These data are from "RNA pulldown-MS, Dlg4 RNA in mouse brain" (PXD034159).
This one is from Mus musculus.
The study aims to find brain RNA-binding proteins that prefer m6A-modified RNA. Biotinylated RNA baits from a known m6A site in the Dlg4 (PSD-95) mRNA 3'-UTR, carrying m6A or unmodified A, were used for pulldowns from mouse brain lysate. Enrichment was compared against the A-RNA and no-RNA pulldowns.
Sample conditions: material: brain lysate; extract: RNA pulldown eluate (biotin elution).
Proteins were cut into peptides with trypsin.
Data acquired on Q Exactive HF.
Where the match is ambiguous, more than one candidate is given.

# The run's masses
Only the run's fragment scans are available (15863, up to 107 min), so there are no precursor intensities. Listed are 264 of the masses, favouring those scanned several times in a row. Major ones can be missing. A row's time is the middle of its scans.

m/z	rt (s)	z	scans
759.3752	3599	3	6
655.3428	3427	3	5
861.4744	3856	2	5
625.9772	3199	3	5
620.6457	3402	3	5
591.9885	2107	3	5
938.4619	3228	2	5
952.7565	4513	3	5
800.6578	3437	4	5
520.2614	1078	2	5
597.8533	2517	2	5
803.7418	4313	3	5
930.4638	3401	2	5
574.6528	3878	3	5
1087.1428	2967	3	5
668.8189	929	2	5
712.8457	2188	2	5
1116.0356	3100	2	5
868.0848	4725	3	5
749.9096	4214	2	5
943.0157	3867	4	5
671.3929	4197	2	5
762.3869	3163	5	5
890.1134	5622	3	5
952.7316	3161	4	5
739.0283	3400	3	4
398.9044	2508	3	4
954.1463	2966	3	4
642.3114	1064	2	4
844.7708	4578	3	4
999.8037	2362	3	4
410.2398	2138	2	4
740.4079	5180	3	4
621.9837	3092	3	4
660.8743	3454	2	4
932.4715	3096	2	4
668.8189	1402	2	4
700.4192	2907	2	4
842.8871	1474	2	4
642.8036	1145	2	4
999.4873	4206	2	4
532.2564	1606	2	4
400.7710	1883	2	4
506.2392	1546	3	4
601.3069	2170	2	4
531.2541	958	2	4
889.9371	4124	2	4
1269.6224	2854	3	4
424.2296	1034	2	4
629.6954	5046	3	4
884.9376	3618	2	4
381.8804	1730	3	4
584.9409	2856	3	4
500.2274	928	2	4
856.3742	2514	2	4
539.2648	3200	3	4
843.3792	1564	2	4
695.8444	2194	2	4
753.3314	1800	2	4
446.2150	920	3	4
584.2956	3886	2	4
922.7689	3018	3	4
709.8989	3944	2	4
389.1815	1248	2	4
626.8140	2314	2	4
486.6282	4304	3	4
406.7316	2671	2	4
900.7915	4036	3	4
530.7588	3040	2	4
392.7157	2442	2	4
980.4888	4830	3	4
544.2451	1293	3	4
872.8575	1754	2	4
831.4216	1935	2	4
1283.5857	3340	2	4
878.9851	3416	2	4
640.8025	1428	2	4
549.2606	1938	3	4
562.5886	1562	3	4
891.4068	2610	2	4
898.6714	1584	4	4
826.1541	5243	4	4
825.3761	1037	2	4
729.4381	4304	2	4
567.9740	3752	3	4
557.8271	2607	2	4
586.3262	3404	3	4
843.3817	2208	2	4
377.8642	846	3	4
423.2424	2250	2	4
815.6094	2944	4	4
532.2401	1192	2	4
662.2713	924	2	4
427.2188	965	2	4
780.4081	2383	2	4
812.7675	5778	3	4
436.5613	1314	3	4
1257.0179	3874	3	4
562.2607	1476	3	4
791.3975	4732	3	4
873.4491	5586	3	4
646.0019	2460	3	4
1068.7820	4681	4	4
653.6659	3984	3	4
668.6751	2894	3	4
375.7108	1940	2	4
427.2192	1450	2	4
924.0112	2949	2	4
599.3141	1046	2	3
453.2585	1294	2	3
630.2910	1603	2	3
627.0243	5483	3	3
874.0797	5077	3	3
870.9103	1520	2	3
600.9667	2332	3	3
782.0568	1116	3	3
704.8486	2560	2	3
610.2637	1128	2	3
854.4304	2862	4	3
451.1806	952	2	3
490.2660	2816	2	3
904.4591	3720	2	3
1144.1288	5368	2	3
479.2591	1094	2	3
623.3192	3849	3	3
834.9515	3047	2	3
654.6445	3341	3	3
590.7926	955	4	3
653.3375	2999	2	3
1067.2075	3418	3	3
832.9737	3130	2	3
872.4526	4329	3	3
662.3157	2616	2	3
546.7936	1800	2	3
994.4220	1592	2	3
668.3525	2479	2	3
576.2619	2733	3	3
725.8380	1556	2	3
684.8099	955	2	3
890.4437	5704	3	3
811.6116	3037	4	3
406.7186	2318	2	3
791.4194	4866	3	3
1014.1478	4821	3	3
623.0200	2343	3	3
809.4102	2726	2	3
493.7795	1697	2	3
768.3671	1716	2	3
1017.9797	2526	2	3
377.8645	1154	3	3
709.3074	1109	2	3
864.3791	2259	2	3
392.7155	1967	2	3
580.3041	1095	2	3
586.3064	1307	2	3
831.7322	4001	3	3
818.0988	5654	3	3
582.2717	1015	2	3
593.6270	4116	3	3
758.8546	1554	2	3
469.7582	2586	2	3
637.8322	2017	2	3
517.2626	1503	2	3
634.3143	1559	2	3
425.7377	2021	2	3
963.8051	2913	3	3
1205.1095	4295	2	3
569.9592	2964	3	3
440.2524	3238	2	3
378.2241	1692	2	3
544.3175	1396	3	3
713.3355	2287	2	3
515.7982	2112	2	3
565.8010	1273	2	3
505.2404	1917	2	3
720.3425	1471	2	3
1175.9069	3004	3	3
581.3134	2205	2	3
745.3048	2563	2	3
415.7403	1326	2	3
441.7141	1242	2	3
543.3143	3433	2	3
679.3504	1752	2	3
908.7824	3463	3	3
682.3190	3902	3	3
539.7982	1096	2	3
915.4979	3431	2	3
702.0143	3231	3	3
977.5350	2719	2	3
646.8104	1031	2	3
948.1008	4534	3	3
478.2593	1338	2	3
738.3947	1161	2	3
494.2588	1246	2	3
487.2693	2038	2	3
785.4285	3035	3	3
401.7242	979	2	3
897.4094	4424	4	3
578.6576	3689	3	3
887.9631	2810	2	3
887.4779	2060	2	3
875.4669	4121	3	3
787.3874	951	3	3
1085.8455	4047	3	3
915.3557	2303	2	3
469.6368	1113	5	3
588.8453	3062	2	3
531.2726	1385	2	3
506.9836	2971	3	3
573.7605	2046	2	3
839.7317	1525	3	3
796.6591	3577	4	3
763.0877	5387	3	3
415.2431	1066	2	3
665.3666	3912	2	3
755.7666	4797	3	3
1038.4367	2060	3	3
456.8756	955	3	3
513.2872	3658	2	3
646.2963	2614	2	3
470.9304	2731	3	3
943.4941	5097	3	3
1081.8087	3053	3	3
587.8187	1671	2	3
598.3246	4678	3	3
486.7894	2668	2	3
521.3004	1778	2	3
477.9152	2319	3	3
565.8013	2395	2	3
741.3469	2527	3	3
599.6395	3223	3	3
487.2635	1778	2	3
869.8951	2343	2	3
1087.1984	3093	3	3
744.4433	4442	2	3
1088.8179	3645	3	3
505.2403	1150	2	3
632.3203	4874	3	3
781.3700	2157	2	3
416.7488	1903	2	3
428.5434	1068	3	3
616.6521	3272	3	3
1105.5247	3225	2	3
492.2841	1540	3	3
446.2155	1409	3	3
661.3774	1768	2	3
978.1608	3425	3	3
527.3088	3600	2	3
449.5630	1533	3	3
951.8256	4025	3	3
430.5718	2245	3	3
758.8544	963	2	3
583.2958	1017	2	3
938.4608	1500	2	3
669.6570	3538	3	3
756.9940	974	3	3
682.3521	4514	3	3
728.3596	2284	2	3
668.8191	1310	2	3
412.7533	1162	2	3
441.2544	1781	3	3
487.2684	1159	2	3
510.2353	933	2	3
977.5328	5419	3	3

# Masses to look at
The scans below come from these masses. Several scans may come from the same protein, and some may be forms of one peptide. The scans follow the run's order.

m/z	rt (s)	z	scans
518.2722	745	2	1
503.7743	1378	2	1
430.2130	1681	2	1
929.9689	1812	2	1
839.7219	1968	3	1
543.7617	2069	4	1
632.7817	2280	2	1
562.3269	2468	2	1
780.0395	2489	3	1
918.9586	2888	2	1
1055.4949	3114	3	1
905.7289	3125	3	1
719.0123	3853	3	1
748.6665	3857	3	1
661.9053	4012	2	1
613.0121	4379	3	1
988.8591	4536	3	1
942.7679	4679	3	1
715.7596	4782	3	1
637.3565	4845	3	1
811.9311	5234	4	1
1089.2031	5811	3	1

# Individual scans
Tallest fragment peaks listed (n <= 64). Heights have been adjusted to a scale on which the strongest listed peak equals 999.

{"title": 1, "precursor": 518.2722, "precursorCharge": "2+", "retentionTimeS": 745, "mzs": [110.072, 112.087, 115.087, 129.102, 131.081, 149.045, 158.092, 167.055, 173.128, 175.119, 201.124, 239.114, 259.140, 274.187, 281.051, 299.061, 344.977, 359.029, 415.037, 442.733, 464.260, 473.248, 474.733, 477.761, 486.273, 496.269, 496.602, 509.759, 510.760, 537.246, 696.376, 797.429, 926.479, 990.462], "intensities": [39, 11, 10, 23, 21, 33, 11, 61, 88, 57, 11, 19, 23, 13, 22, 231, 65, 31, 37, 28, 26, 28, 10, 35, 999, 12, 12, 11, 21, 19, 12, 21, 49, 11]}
Peak labels:
y1	175.119
b4	486.273
y1-NH3	158.092
prec-NH3(2+)	509.759
R-NH3 immonium	112.087
ID: TIRDC[Carbamidomethyl]KSR (prob. 0.45)

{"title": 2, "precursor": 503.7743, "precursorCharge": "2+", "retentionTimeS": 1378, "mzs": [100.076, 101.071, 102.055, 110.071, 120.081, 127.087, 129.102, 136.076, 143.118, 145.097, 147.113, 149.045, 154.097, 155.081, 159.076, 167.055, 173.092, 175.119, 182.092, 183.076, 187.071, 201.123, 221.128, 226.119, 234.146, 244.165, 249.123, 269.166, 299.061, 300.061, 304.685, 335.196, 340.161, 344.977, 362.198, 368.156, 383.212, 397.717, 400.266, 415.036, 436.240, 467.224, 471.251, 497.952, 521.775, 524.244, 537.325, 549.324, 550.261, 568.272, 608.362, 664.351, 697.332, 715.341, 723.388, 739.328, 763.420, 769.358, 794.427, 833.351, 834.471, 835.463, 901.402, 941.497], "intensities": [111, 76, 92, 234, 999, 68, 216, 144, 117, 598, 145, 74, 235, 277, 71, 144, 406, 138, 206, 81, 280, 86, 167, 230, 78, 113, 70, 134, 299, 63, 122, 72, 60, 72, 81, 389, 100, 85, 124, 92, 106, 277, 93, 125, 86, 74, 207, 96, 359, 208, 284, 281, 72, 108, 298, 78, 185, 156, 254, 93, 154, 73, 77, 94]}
Peak labels:
y1	147.113
y2	234.146
y3	335.196
y4	436.240
y5	549.324
y6	664.351
y7	763.420
b2	173.092
y1-H2O	129.102
b2-H2O	155.081
b3-H2O	226.119
a2	145.097
ID: ATAVDITTSK (prob. 0.99)

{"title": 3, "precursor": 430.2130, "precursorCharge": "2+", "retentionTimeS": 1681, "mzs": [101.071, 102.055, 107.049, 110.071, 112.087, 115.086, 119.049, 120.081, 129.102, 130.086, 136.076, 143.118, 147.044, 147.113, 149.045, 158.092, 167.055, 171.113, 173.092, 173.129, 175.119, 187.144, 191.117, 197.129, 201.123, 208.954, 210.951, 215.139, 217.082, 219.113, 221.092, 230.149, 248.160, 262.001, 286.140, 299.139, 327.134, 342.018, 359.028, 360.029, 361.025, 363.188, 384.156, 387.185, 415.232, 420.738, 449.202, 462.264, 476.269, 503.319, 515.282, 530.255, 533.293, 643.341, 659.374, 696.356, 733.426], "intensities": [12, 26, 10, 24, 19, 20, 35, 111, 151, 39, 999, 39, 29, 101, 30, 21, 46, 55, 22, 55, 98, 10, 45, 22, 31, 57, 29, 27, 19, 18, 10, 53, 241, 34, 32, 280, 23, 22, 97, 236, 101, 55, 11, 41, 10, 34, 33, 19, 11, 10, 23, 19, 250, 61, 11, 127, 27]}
Peak labels:
y1	147.113
y2	248.160
y3	363.188
y4	476.269
y5	533.293
y6	696.356
b2	327.134
b3	384.156
y1-H2O	129.102
y1-NH3	130.086
y2-H2O	230.149
y5-H2O	515.282
a2	299.139
internal GL-CO	143.118
internal GL	171.113
internal DT	217.082
internal YG	221.092
internal GLD	286.140
internal GLDT	387.185
internal YGLD	449.202
Y immonium	136.076
ID: YYGLDTK (prob. 0.99)

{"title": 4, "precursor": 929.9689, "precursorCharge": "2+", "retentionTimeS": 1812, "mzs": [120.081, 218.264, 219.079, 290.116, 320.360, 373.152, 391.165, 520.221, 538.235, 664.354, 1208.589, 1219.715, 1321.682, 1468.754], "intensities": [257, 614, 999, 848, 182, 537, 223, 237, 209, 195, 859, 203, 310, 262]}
Peak labels:
y12	1468.754
b2	219.079
b4	391.165
b4-H2O	373.152
ID: SMTALLDPAQIEERER (prob. 0.60); M[Oxidation]AATFIGNSTAIQELFK at M+1 (prob. 0.15)
The evidence is split between these peptides.

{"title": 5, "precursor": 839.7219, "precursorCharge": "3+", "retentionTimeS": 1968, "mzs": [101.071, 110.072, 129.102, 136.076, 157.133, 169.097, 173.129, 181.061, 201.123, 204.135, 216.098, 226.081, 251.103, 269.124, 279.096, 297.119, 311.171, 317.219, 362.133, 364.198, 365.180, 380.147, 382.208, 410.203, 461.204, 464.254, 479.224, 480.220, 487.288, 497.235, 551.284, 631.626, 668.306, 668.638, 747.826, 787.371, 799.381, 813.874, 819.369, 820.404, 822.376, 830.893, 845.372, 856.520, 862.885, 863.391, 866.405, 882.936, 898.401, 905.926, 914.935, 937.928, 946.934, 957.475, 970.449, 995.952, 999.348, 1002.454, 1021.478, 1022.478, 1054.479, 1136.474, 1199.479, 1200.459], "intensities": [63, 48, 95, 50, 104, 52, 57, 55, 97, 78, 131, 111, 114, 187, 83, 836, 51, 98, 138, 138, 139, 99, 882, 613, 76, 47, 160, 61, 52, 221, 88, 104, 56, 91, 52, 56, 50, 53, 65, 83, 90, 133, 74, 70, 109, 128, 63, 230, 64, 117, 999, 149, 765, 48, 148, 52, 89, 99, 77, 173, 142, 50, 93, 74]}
Peak labels:
y2	204.135
y3	317.219
y4	464.254
y5	551.284
y9	1021.478
y15(2+)	819.369
y16(2+)	862.885
y17(2+)	898.401
y18(2+)	946.934
y20(2+)	1054.479
b2	226.081
b3	297.119
b4	410.203
b5	497.235
y1-H2O	129.102
y5-CH4SO	487.288
y8-H2O	866.405
y9-CH4SO	957.475
y15-CH4SO(2+)	787.371
y16-CH4SO(2+)	830.893
y18-CH4SO(2+)	914.935
y18-H2O(2+)	937.928
y19-NH3(2+)	1002.454
y20-CH4SO(2+)	1022.478
b5-H2O	479.224
b9-NH3	863.391
a3	269.124
a4	382.208
internal PA	169.097
internal IS-CO	173.129
internal IS	201.123
internal SQ	216.098
Q immonium	101.071
H immonium	110.072
ID: [Gln->pyro-Glu]-QNAISQPASGSTFSHHSM[Oxidation]VSM[Oxidation]LGK (prob. 0.99)

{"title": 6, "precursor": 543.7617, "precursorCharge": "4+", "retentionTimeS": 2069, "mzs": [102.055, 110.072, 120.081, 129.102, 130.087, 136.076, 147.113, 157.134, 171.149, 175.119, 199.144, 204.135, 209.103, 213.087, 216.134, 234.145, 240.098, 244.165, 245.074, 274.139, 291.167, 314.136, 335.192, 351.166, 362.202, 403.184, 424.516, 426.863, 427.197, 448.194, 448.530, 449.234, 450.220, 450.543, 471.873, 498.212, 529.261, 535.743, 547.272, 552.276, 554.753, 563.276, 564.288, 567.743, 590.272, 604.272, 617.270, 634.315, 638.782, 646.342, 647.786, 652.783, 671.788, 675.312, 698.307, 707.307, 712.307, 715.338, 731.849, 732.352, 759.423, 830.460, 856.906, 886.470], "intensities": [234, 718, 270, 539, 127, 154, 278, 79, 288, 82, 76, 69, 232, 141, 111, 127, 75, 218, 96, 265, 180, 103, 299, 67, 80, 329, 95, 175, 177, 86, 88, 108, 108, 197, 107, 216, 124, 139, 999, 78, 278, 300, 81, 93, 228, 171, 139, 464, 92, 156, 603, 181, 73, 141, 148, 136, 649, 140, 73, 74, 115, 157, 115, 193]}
Peak labels:
y1	147.113
y2	234.145
y3	335.192
y4	450.220
y5	547.272
y5(2+)	274.139
y6	646.342
y7	759.423
y8	830.460
y16(2+)	856.906
b10(2+)	567.743
b11(3+)	424.516
b12(2+)	671.788
b12(3+)	448.194
b13(2+)	707.307
b13(3+)	471.873
y1-H2O	129.102
y1-NH3	130.087
y2-H2O	216.134
y5-H2O	529.261
b13-H2O(2+)	698.307
internal PDT	314.136
E immonium	102.055
H immonium	110.072
F immonium	120.081
b12(3+)+i	448.530
ID: M[Oxidation]PSKPGEDFEHAALVPDTSK (prob. 0.99)
Probable second peptide in the scan: HAEQERDELADEIANSASGK, charge 4, m/z 543.26; its peaks: y2 204.135, b2 209.103, y3 291.167, y4 362.202, y5 449.234, y6 563.276, y7 634.315

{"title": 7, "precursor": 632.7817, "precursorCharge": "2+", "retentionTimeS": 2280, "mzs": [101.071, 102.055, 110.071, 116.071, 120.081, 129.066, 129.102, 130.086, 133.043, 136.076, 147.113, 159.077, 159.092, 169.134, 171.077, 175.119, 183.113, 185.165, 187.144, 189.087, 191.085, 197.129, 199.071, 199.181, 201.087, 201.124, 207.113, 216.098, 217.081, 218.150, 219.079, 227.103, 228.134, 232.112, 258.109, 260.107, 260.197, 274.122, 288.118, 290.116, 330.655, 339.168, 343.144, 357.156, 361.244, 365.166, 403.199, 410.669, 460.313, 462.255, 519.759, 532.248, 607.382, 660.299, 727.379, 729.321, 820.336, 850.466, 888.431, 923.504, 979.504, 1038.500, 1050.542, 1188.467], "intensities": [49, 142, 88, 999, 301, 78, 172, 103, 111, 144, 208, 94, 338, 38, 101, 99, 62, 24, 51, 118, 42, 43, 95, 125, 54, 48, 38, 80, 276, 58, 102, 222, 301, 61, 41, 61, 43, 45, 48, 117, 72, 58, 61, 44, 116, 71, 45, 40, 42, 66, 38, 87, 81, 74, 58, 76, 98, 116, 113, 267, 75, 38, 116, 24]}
Peak labels:
y1	116.071
b2	219.079
b3	290.116
b4	403.199
b5	532.248
b6	660.299
b7	820.336
y2-H2O	227.103
a2	191.085
Q immonium	101.071
E immonium	102.055
C(cam) immonium	133.043
ID: M[Oxidation]AALEQC[Carbamidomethyl]LSEP (prob. 0.99)
Probable second peptide in the scan: TNAENEFVTIK, charge 2, m/z 633.32; its peaks: y1 147.113, b2 216.098, y2 260.197, y3 361.244, y4 460.313, y5 607.382, y7 850.466, y8 979.504, y9 1050.542

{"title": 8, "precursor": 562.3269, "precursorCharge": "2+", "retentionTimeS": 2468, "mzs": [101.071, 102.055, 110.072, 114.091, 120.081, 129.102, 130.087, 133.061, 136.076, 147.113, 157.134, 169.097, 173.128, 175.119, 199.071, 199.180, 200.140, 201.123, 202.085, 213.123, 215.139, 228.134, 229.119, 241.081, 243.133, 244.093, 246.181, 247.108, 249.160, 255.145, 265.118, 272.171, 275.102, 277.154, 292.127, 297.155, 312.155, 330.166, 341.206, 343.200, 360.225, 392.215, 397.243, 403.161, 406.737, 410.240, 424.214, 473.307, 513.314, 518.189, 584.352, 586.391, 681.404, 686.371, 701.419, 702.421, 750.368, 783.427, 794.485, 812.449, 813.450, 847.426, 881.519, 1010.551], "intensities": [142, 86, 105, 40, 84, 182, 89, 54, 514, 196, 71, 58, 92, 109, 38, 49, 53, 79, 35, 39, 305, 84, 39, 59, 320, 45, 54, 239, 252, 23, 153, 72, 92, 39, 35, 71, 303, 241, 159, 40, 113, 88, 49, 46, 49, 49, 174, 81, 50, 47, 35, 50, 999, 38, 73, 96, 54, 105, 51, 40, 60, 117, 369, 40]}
Peak labels:
y1	175.119
y2	272.171
y4	513.314
y5	584.352
y6	681.404
y6(2+)	341.206
y7	794.485
y8	881.519
b2	243.133
b3	330.166
y2-NH3	255.145
b3-H2O	312.155
a2	215.139
internal PA	169.097
internal SL-CO	173.128
internal SL	201.123
internal PAQ	297.155
internal LPAQ	410.240
Q immonium	101.071
E immonium	102.055
ID: LESLPAQLPR (prob. 0.99)
Probable second peptide in the scan: EYQDLLNVK, charge 2, m/z 561.30; its peaks: y1 147.113, y2 246.181, y3 360.225, y4 473.307, y5 586.391, y6 701.419

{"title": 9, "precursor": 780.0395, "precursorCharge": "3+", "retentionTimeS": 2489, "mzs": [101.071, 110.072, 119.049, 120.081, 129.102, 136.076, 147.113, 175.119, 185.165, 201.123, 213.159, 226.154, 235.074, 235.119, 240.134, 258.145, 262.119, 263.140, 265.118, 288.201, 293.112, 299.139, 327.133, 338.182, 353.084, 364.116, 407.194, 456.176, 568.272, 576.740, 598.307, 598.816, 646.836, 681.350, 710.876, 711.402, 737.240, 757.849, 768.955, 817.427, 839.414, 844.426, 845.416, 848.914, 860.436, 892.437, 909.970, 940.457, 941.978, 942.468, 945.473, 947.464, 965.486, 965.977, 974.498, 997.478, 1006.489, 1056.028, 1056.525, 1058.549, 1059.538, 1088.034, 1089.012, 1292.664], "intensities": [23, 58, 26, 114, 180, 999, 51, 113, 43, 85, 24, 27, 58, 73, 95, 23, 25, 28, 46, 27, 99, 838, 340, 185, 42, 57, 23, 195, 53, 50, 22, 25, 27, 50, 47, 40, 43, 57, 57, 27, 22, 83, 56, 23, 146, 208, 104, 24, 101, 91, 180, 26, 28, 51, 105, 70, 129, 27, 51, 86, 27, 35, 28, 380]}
Peak labels:
y1	175.119
y2	338.182
y4	568.272
y5	681.350
y6	844.426
y7	945.473
y8	1058.549
y9(2+)	598.307
y10	1292.664
y10(2+)	646.836
y11(2+)	710.876
y13(2+)	848.914
y14(2+)	892.437
y15(2+)	941.978
y16(2+)	1006.489
y17(2+)	1088.034
b2	327.133
b3	456.176
y14-CH4SO(2+)	860.436
y15-CH4SO(2+)	909.970
y16-CH4SO(2+)	974.498
y16-H2O(2+)	997.478
y17-CH4SO(2+)	1056.028
a2	299.139
internal KP	226.154
internal SM[Oxidation]	235.074
internal PH	235.119
internal EK-H2O	240.134
internal EK	258.145
internal TY	265.118
internal YE	293.112
internal SM[Oxidation]E	364.116
H immonium	110.072
Y immonium	136.076
y17-CH4SO(2+)+i	1056.525
ID: YYEVSM[Oxidation]EKPHLTYLTEYR (prob. 0.99)

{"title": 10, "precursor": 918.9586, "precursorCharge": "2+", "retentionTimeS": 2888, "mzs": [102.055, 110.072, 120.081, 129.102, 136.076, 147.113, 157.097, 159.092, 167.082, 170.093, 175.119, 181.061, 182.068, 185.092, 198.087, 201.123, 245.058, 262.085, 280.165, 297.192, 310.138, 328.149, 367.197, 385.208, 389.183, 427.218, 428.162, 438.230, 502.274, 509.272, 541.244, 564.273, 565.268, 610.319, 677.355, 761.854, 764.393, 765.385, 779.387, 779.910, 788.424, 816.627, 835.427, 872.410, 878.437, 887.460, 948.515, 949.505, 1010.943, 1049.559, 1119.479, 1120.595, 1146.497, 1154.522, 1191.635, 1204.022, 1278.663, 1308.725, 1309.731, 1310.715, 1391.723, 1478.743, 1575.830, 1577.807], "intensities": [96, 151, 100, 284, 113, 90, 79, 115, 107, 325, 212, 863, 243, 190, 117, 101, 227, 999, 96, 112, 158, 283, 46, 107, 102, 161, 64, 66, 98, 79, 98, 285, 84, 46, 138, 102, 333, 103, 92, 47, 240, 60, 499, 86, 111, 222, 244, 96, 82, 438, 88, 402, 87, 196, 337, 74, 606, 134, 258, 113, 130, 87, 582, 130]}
Peak labels:
y1	175.119
y6	564.273
y7	677.355
y8	764.393
y9	835.427
y10	948.515
y11	1049.559
y12	1120.595
y13	1191.635
y14	1278.663
y17	1575.830
y17(2+)	788.424
b2	262.085
y17-NH3(2+)	779.910
b2-CH4SO	198.087
b2-NH3	245.058
b4-H2O	428.162
b5-H2O	541.244
internal PS-CO	157.097
internal PS-H2O	167.082
internal PS	185.092
internal SL	201.123
internal PSLS	385.208
ID: NM[Oxidation]PSLSAATLASLGGTSSR (prob. 0.99)

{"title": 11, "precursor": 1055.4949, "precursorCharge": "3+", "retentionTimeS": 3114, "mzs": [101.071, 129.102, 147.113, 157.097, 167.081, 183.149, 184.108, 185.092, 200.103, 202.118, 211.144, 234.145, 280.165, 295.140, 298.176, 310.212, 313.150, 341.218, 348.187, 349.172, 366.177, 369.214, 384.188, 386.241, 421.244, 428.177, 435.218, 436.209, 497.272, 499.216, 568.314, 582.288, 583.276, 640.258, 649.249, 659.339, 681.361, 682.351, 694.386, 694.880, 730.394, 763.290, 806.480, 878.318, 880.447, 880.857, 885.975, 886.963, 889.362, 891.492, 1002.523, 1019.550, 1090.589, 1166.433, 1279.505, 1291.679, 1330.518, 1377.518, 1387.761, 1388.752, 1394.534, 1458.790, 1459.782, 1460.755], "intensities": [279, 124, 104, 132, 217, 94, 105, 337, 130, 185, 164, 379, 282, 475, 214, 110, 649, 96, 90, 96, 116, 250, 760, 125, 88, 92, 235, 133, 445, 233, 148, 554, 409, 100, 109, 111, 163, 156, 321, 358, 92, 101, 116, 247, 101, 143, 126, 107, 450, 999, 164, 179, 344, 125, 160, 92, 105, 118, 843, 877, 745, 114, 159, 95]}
Peak labels:
y1	147.113
y2	234.145
y3	348.187
y4	435.218
y5	582.288
y6	681.361
y8	891.492
y9	1019.550
y10	1090.589
y13	1387.761
y13(2+)	694.386
y14	1458.790
y17(2+)	885.975
b6	649.249
b7	763.290
b8	878.318
b11	1166.433
b12	1279.505
b13	1394.534
y1-H2O	129.102
y9-NH3	1002.523
b13-NH3	1377.518
internal PSL-H2O	280.165
internal PSQ-H2O	295.140
internal PSL	298.176
internal PLV	310.212
internal PSQ	313.150
internal APSL	369.214
internal PSQA	384.188
internal DPSQ	428.177
internal PSLAQ	497.272
Q immonium	101.071
y14+i	1459.782
ID: TPSSM[Oxidation]ENDSSNLDPSQAPSLAQPLVFSNSK (prob. 0.99)

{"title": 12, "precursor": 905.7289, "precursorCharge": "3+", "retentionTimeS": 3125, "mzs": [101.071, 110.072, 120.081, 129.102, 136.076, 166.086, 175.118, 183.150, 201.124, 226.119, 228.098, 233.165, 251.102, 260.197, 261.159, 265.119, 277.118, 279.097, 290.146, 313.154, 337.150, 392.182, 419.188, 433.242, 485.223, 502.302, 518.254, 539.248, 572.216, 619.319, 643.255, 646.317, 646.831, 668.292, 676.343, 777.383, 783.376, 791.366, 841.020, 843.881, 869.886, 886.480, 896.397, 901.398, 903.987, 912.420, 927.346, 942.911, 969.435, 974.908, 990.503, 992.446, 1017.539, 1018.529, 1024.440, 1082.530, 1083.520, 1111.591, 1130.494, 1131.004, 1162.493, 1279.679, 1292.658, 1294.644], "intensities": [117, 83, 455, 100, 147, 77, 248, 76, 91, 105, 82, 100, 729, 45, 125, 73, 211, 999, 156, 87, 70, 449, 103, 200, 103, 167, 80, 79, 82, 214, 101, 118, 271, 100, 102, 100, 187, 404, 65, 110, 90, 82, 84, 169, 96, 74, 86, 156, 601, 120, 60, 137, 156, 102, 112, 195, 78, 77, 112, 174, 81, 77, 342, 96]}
Peak labels:
y1	175.118
y2	290.146
y3	419.188
y4	518.254
y5	646.317
y6	783.376
y7	912.420
y8	969.435
y8(2+)	485.223
y9	1082.530
y11	1292.658
y11(2+)	646.831
y14(2+)	843.881
y15(2+)	901.398
y16(2+)	974.908
y17(2+)	1024.440
y19(2+)	1162.493
b2	279.097
b3	392.182
b4	539.248
b5	668.292
y16-CH4SO(2+)	942.911
y17-CH4SO(2+)	992.446
b7-H2O	896.397
a2	251.102
internal IF-CO	233.165
internal IF	261.159
internal FE	277.118
Q immonium	101.071
H immonium	110.072
F immonium	120.081
Y immonium	136.076
ID: DYIFEVM[Oxidation]DC[Carbamidomethyl]SM[Oxidation]PLIGEHQVEDR (prob. 0.99)

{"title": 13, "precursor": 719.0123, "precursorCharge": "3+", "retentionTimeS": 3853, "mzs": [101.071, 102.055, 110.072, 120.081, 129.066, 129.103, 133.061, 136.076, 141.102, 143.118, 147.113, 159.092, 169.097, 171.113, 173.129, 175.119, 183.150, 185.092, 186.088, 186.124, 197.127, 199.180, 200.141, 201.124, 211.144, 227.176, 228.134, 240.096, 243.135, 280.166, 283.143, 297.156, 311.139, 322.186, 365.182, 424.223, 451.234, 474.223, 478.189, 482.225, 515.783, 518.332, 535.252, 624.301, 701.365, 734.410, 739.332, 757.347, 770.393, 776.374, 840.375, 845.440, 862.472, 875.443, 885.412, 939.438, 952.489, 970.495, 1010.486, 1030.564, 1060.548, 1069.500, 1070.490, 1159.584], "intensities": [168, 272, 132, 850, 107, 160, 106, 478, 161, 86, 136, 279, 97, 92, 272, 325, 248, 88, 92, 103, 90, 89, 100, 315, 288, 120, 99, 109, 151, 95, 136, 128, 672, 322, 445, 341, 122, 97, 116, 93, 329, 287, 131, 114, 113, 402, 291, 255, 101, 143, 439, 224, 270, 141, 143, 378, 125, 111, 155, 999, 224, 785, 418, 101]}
Peak labels:
y1	147.113
y4	482.225
y6	624.301
y7	739.332
y8	840.375
y9	939.438
y10	1010.486
b4	478.189
y1-H2O	129.103
y3-H2O(2+)	159.092
y5-H2O	535.252
y8-CH4SO	776.374
y9-CH4SO	875.443
b7-H2O	757.347
a1	101.071
E immonium	102.055
F immonium	120.081
ID: QDSFPISLEQAVTDAAM[Oxidation]TSK (prob. 0.90)

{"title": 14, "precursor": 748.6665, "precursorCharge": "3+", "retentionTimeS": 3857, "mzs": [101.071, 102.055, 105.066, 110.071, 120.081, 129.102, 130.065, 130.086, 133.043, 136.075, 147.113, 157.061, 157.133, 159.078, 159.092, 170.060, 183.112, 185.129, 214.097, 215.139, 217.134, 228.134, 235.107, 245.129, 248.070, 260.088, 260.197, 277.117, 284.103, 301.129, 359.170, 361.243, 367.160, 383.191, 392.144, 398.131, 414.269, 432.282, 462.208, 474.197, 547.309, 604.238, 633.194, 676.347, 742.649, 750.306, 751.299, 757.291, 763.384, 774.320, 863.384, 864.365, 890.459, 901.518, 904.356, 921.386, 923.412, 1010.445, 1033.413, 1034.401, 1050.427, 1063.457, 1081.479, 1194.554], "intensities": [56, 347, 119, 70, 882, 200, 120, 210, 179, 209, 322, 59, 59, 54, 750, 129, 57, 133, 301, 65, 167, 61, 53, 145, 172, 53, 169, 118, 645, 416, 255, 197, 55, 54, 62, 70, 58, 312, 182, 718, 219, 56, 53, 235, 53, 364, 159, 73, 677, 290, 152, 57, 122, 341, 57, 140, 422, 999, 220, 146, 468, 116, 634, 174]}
Peak labels:
y1	147.113
y2	260.197
y3	361.243
y4	432.282
y5	547.309
y6	676.347
y7	763.384
y8	923.412
y8(2+)	462.208
y9	1010.445
y10	1081.479
y11	1194.554
b2	301.129
b6	774.320
b7	921.386
b8	1050.427
y1-H2O	129.102
y1-NH3	130.086
y4-H2O	414.269
b2-NH3	284.103
b6-NH3	757.291
b7-NH3	904.356
b8-NH3	1033.413
internal IA-CO	157.133
internal AS	159.078
internal IA	185.129
internal TI	215.139
internal PF-CO	217.134
internal PF	245.129
internal SC[Carbamidomethyl]	248.070
internal FE	277.117
internal NPF	359.170
internal DFE	392.144
internal PFND	474.197
internal PFNDFE	750.306
E immonium	102.055
F immonium	120.081
C(cam) immonium	133.043
W immonium	159.092
ID: WNPFNDFEIASC[Carbamidomethyl]SEDATIK (prob. 0.99)

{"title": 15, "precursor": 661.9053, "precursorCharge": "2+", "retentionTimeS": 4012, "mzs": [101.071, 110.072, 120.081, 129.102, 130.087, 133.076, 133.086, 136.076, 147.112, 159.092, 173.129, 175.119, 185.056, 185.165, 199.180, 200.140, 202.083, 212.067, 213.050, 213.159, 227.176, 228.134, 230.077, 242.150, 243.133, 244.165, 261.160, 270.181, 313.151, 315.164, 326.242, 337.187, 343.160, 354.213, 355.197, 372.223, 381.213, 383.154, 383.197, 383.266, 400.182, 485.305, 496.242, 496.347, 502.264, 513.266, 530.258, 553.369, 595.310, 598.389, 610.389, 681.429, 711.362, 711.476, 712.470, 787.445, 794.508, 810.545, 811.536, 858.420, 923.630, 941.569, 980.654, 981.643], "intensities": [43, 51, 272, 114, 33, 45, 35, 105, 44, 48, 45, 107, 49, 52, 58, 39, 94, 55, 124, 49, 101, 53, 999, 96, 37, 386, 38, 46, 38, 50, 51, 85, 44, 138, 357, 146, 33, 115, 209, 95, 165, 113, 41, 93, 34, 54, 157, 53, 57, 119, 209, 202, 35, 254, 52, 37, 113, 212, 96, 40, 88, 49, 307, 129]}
Peak labels:
y1	147.112
y2	244.165
y3	372.223
y4	485.305
y5	598.389
y6	711.476
y7	810.545
y8	923.630
y9	980.654
b2	230.077
b3	343.160
b4	400.182
b5	513.266
y1-H2O	129.102
y1-NH3	130.087
y3-H2O	354.213
y3-NH3	355.197
b2-H2O	212.067
b2-NH3	213.050
b4-NH3	383.154
b5-NH3	496.242
b6-NH3	595.310
a2	202.083
a3	315.164
internal LV-CO	185.165
internal LL-CO	199.180
internal NI-CO	200.140
internal LV	213.159
internal LL	227.176
internal NI	228.134
internal LQ	242.150
internal GLV	270.181
internal LVL	326.242
internal IGLV	383.266
Q immonium	101.071
ID: DNIGLVLLLQPK (prob. 0.99)

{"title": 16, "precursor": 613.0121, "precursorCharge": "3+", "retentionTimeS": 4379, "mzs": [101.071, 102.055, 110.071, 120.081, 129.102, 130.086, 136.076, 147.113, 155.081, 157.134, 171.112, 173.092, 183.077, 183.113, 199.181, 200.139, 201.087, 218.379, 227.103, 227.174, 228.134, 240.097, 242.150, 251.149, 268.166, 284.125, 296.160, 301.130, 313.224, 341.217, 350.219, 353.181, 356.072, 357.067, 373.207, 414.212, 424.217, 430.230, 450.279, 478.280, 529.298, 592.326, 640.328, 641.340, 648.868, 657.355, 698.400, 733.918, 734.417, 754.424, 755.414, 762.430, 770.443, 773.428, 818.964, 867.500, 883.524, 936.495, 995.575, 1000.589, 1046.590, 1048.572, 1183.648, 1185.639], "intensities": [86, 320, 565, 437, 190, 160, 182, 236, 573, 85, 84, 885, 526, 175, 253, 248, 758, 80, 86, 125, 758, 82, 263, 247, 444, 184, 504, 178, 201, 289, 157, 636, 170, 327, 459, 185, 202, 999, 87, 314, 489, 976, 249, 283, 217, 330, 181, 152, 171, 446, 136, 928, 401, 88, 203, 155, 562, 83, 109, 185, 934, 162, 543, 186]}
Peak labels:
y1	147.113
y3	373.207
y4	430.230
y5	529.298
y6	657.355
y7	770.443
y8	883.524
y9	1046.590
y10	1183.648
y10(2+)	592.326
y11(2+)	648.868
y12(2+)	698.400
y13(2+)	733.918
y14(2+)	762.430
y15(2+)	818.964
b2	201.087
y1-H2O	129.102
y1-NH3	130.086
y6-NH3	640.328
b2-H2O	183.077
b3-H2O	296.160
b4-H2O	353.181
b5-H2O	424.217
b8-H2O	773.428
b9-H2O	936.495
a1	102.055
a2	173.092
internal GP	155.081
internal IG	171.112
internal LL-CO	199.181
internal QV-CO	200.139
internal PE	227.103
internal LL	227.174
internal QV	228.134
internal LQ	242.150
internal IH	251.149
internal GPE	284.125
internal HY	301.130
internal LQV	341.217
internal VIH	350.219
internal IHY	414.212
Q immonium	101.071
H immonium	110.071
Y immonium	136.076
y13(2+)+i	734.417
ID: EAIGAVIHYLLQVGPEK (prob. 0.99)

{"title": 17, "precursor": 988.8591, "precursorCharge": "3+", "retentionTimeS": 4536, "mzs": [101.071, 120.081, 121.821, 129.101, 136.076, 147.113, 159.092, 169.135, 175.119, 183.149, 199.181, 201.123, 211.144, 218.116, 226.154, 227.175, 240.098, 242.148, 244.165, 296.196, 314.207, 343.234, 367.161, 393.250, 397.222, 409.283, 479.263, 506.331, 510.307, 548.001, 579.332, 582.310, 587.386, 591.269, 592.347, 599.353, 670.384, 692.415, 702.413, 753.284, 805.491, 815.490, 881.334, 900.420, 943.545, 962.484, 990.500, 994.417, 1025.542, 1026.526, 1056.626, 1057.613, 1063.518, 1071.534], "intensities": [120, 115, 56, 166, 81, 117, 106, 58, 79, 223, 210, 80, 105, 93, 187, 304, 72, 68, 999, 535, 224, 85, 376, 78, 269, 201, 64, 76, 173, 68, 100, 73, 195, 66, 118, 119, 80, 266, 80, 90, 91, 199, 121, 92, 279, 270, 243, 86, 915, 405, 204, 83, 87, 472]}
Peak labels:
y1	147.113
y2	244.165
y3	343.234
y5	599.353
y6	670.384
y8	962.484
y19(2+)	1071.534
b2	227.175
b3	314.207
y1-H2O	129.101
y2-H2O	226.154
b3-H2O	296.196
b4-H2O	409.283
b5-H2O	506.331
b7-H2O	805.491
a2	199.181
internal PIW	397.222
internal PPNLG	479.263
internal IPIW	510.307
internal PPNLGI	592.347
Q immonium	101.071
Y immonium	136.076
W immonium	159.092
ID: ILSIPIWPPNLGISQNC[Carbamidomethyl]VYEAQQVPK (prob. 0.90)

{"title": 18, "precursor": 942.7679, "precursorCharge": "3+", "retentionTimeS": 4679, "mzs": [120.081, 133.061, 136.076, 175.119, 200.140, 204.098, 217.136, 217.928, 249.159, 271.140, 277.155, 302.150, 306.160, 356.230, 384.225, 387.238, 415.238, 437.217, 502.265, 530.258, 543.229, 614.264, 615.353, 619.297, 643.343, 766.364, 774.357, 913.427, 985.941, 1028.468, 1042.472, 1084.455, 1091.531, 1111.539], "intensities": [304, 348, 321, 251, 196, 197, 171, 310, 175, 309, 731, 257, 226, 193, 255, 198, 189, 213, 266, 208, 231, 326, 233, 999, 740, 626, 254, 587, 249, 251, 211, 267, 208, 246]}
Peak labels:
y1	175.119
y2	306.160
y5	619.297
y6	766.364
y7	913.427
y8	1028.468
b2	277.155
b4-H2O	415.238
b5-NH3	530.258
b6-NH3	643.343
a2	249.159
internal VGN	271.140
internal PFG	302.150
internal VGNI	384.225
F immonium	120.081
Y immonium	136.076
ID: LYVGNIPFGITEEAM[Oxidation]M[Oxidation]DFFNAQMR (prob. 0.90)

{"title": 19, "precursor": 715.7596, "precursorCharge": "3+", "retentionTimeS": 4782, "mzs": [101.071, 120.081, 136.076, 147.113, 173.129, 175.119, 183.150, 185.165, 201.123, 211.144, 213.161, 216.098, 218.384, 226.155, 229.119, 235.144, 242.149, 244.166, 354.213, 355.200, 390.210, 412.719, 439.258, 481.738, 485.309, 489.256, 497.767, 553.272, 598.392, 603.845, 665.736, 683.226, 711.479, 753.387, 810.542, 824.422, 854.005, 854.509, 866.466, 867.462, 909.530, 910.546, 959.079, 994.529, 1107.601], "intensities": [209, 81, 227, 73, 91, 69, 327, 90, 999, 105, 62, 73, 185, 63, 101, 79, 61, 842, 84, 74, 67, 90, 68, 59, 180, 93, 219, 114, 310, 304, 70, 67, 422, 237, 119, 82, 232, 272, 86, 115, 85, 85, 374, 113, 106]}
Against scan 15, this peptide measures about 822.46 Da heavier. Recurring here: scan 15's y1, y2, y4, y5, y6 and y7.
Peak labels:
y1	147.113
y2	244.166
y4	485.309
y5	598.392
y6	711.479
y7	810.542
y15(2+)	854.005
y16(2+)	910.546
y17(2+)	959.079
b2	229.119
b4	439.258
y2-H2O	226.155
y3-H2O	354.213
y3-NH3	355.200
a2	201.123
internal IP-CO	183.150
internal LV-CO	185.165
internal IP	211.144
internal LV	213.161
internal LQ	242.149
Q immonium	101.071
y15(2+)+i	854.509
ID: DIPLLDRDNIGLVLLLQPK (prob. 0.99)

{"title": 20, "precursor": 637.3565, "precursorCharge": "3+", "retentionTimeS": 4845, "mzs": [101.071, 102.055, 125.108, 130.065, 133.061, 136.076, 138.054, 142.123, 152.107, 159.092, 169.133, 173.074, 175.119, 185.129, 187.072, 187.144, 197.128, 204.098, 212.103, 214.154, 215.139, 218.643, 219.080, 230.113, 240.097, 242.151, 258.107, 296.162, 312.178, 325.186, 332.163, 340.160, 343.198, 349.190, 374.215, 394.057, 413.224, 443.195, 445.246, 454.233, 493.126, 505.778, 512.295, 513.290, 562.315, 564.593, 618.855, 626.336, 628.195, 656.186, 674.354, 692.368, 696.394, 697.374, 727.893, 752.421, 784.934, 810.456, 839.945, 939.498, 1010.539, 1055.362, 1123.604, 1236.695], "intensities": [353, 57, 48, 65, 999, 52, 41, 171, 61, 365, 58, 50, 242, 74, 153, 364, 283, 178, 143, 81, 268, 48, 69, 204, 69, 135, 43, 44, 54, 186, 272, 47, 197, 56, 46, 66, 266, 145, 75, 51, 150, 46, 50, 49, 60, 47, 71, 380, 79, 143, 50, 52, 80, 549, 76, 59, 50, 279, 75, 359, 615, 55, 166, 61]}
Peak labels:
y1	175.119
y2	312.178
y3	413.224
y4	512.295
y5	626.336
y6	697.374
y6(2+)	349.190
y7	810.456
y8	939.498
y9	1010.539
y9(2+)	505.778
y10(2+)	562.315
y11	1236.695
y11(2+)	618.855
y12(2+)	692.368
y13(2+)	727.893
b2	215.139
b3	343.198
b6	674.354
y15-NH3(2+)	839.945
b2-H2O	197.128
b3-H2O	325.186
a2	187.144
internal LA	185.129
internal TQ-H2O	212.103
internal QL-CO	214.154
internal AM[Oxidation]	219.080
internal TQ	230.113
internal QL	242.151
internal LAM[Oxidation]	332.163
internal LAM[Oxidation]L	445.246
Q immonium	101.071
E immonium	102.055
ID: LTQLAM[Oxidation]LLAEIANVTHR (prob. 0.99)

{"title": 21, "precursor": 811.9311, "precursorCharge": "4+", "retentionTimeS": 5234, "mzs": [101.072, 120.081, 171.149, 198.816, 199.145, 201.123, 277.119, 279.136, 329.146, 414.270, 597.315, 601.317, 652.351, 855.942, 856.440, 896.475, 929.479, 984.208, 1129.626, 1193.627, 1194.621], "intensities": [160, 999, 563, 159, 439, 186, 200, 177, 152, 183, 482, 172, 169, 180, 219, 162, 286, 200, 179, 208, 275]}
Peak labels:
y4	414.270
y11	1193.627
y11(2+)	597.315
y15(2+)	855.942
y16(2+)	929.479
b2	199.145
y11-CH4SO	1129.626
a2	171.149
internal SL	201.123
internal FE	277.119
internal AEQ	329.146
Q immonium	101.072
F immonium	120.081
y15(2+)+i	856.440
y11+i	1194.621
ID: VVATESLVFLAEQFEFLQPHLDAVM[Oxidation]PAVK (prob. 0.60)

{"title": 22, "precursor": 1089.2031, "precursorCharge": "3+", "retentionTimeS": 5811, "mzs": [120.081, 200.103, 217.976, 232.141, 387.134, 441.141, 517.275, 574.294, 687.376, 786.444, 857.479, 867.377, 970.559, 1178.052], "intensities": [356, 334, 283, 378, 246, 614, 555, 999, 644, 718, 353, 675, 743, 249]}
Peak labels:
y2	232.141
y5	517.275
y6	574.294
y7	687.376
y8	786.444
y9	857.479
y10	970.559
b2	200.103
b7	867.377
F immonium	120.081
ID: AQLEDYFPDSEN[Deamidated]LEVGGLM[Oxidation]AVLAVIGGIDGR (prob. 0.70); AQLEDYFPDSENLEVGGLM[Oxidation]AVLAVIGGIDGR at M+1 (prob. 0.15)
Either deamidation, or the instrument picked a heavier isotope.

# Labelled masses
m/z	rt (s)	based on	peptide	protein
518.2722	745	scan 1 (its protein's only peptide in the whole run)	TIRDC[Carbamidomethyl]KSR (only a guess)	env, if the peptide is right (rests on one peptide)
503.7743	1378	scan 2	ATAVDITTSK	Hspa12a
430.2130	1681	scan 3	YYGLDTK	Lrrfip1 (or a close relative)
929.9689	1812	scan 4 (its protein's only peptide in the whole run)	SMTALLDPAQIEERER (uncertain)	Ccdc66, if the peptide is right (rests on one peptide)
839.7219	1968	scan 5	[Gln->pyro-Glu]-QNAISQPASGSTFSHHSM[Oxidation]VSM[Oxidation]LGK	Ubap2l
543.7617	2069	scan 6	M[Oxidation]PSKPGEDFEHAALVPDTSK	Map2
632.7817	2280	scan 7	M[Oxidation]AALEQC[Carbamidomethyl]LSEP	Ncdn
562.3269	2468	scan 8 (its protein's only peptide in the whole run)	LESLPAQLPR	Omg (rests on one peptide)
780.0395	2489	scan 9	YYEVSM[Oxidation]EKPHLTYLTEYR	Coro2a
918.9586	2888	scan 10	NM[Oxidation]PSLSAATLASLGGTSSR	Lrrfip1 (or a close relative)
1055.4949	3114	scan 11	TPSSM[Oxidation]ENDSSNLDPSQAPSLAQPLVFSNSK	Ubap2l
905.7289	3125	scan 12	DYIFEVM[Oxidation]DC[Carbamidomethyl]SM[Oxidation]PLIGEHQVEDR	Syn2
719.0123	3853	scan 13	QDSFPISLEQAVTDAAM[Oxidation]TSK	Map2
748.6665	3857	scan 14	WNPFNDFEIASC[Carbamidomethyl]SEDATIK	Coro2a
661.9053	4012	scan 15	DNIGLVLLLQPK	Angel2
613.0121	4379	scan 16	EAIGAVIHYLLQVGPEK	Ncdn
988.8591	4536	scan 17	ILSIPIWPPNLGISQNC[Carbamidomethyl]VYEAQQVPK	Angel2
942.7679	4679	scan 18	LYVGNIPFGITEEAM[Oxidation]M[Oxidation]DFFNAQMR	U2af2
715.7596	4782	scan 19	DIPLLDRDNIGLVLLLQPK	Angel2
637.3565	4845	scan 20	LTQLAM[Oxidation]LLAEIANVTHR	Angel2
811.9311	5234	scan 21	VVATESLVFLAEQFEFLQPHLDAVM[Oxidation]PAVK (uncertain)	Vps50, if the peptide is right
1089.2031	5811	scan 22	AQLEDYFPDSEN[Deamidated]LEVGGLM[Oxidation]AVLAVIGGIDGR (uncertain)	Herc2

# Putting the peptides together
- Scans 3 and 10: 2 peptides of Isoform 2 of Leucine-rich repeat flightless-interacting protein 1 (Lrrfip1, Q3UZ39-2). These scans cover residues 59-65 and 215-233 of its 628 residues. Each could also come from a close relative.
- Scans 5 and 11: 2 peptides of Ubiquitin-associated protein 2-like (Ubap2l, Q80X50). These scans cover residues 311-364 of its 1107 residues.
- Scans 6 and 13: 2 peptides of Microtubule-associated protein 2 (Map2, P20357). These scans cover residues 184-203 and 494-513 of its 1828 residues.
- Scans 7 and 16: 2 peptides of Neurochondrin (Ncdn, Q9Z0E0). These scans cover residues 370-386 and 719-729 of its 729 residues.
- Scans 9 and 14: 2 peptides of Coronin-2A (Coro2a, Q8C0P5). These scans cover residues 90-108 and 297-314 of its 524 residues.
- Scans 15, 17, 19 and 20: 4 peptides of Protein angel homolog 2 (Angel2, Q8K1C0). These scans cover residues 277-295, 322-338 and 391-416 of its 544 residues.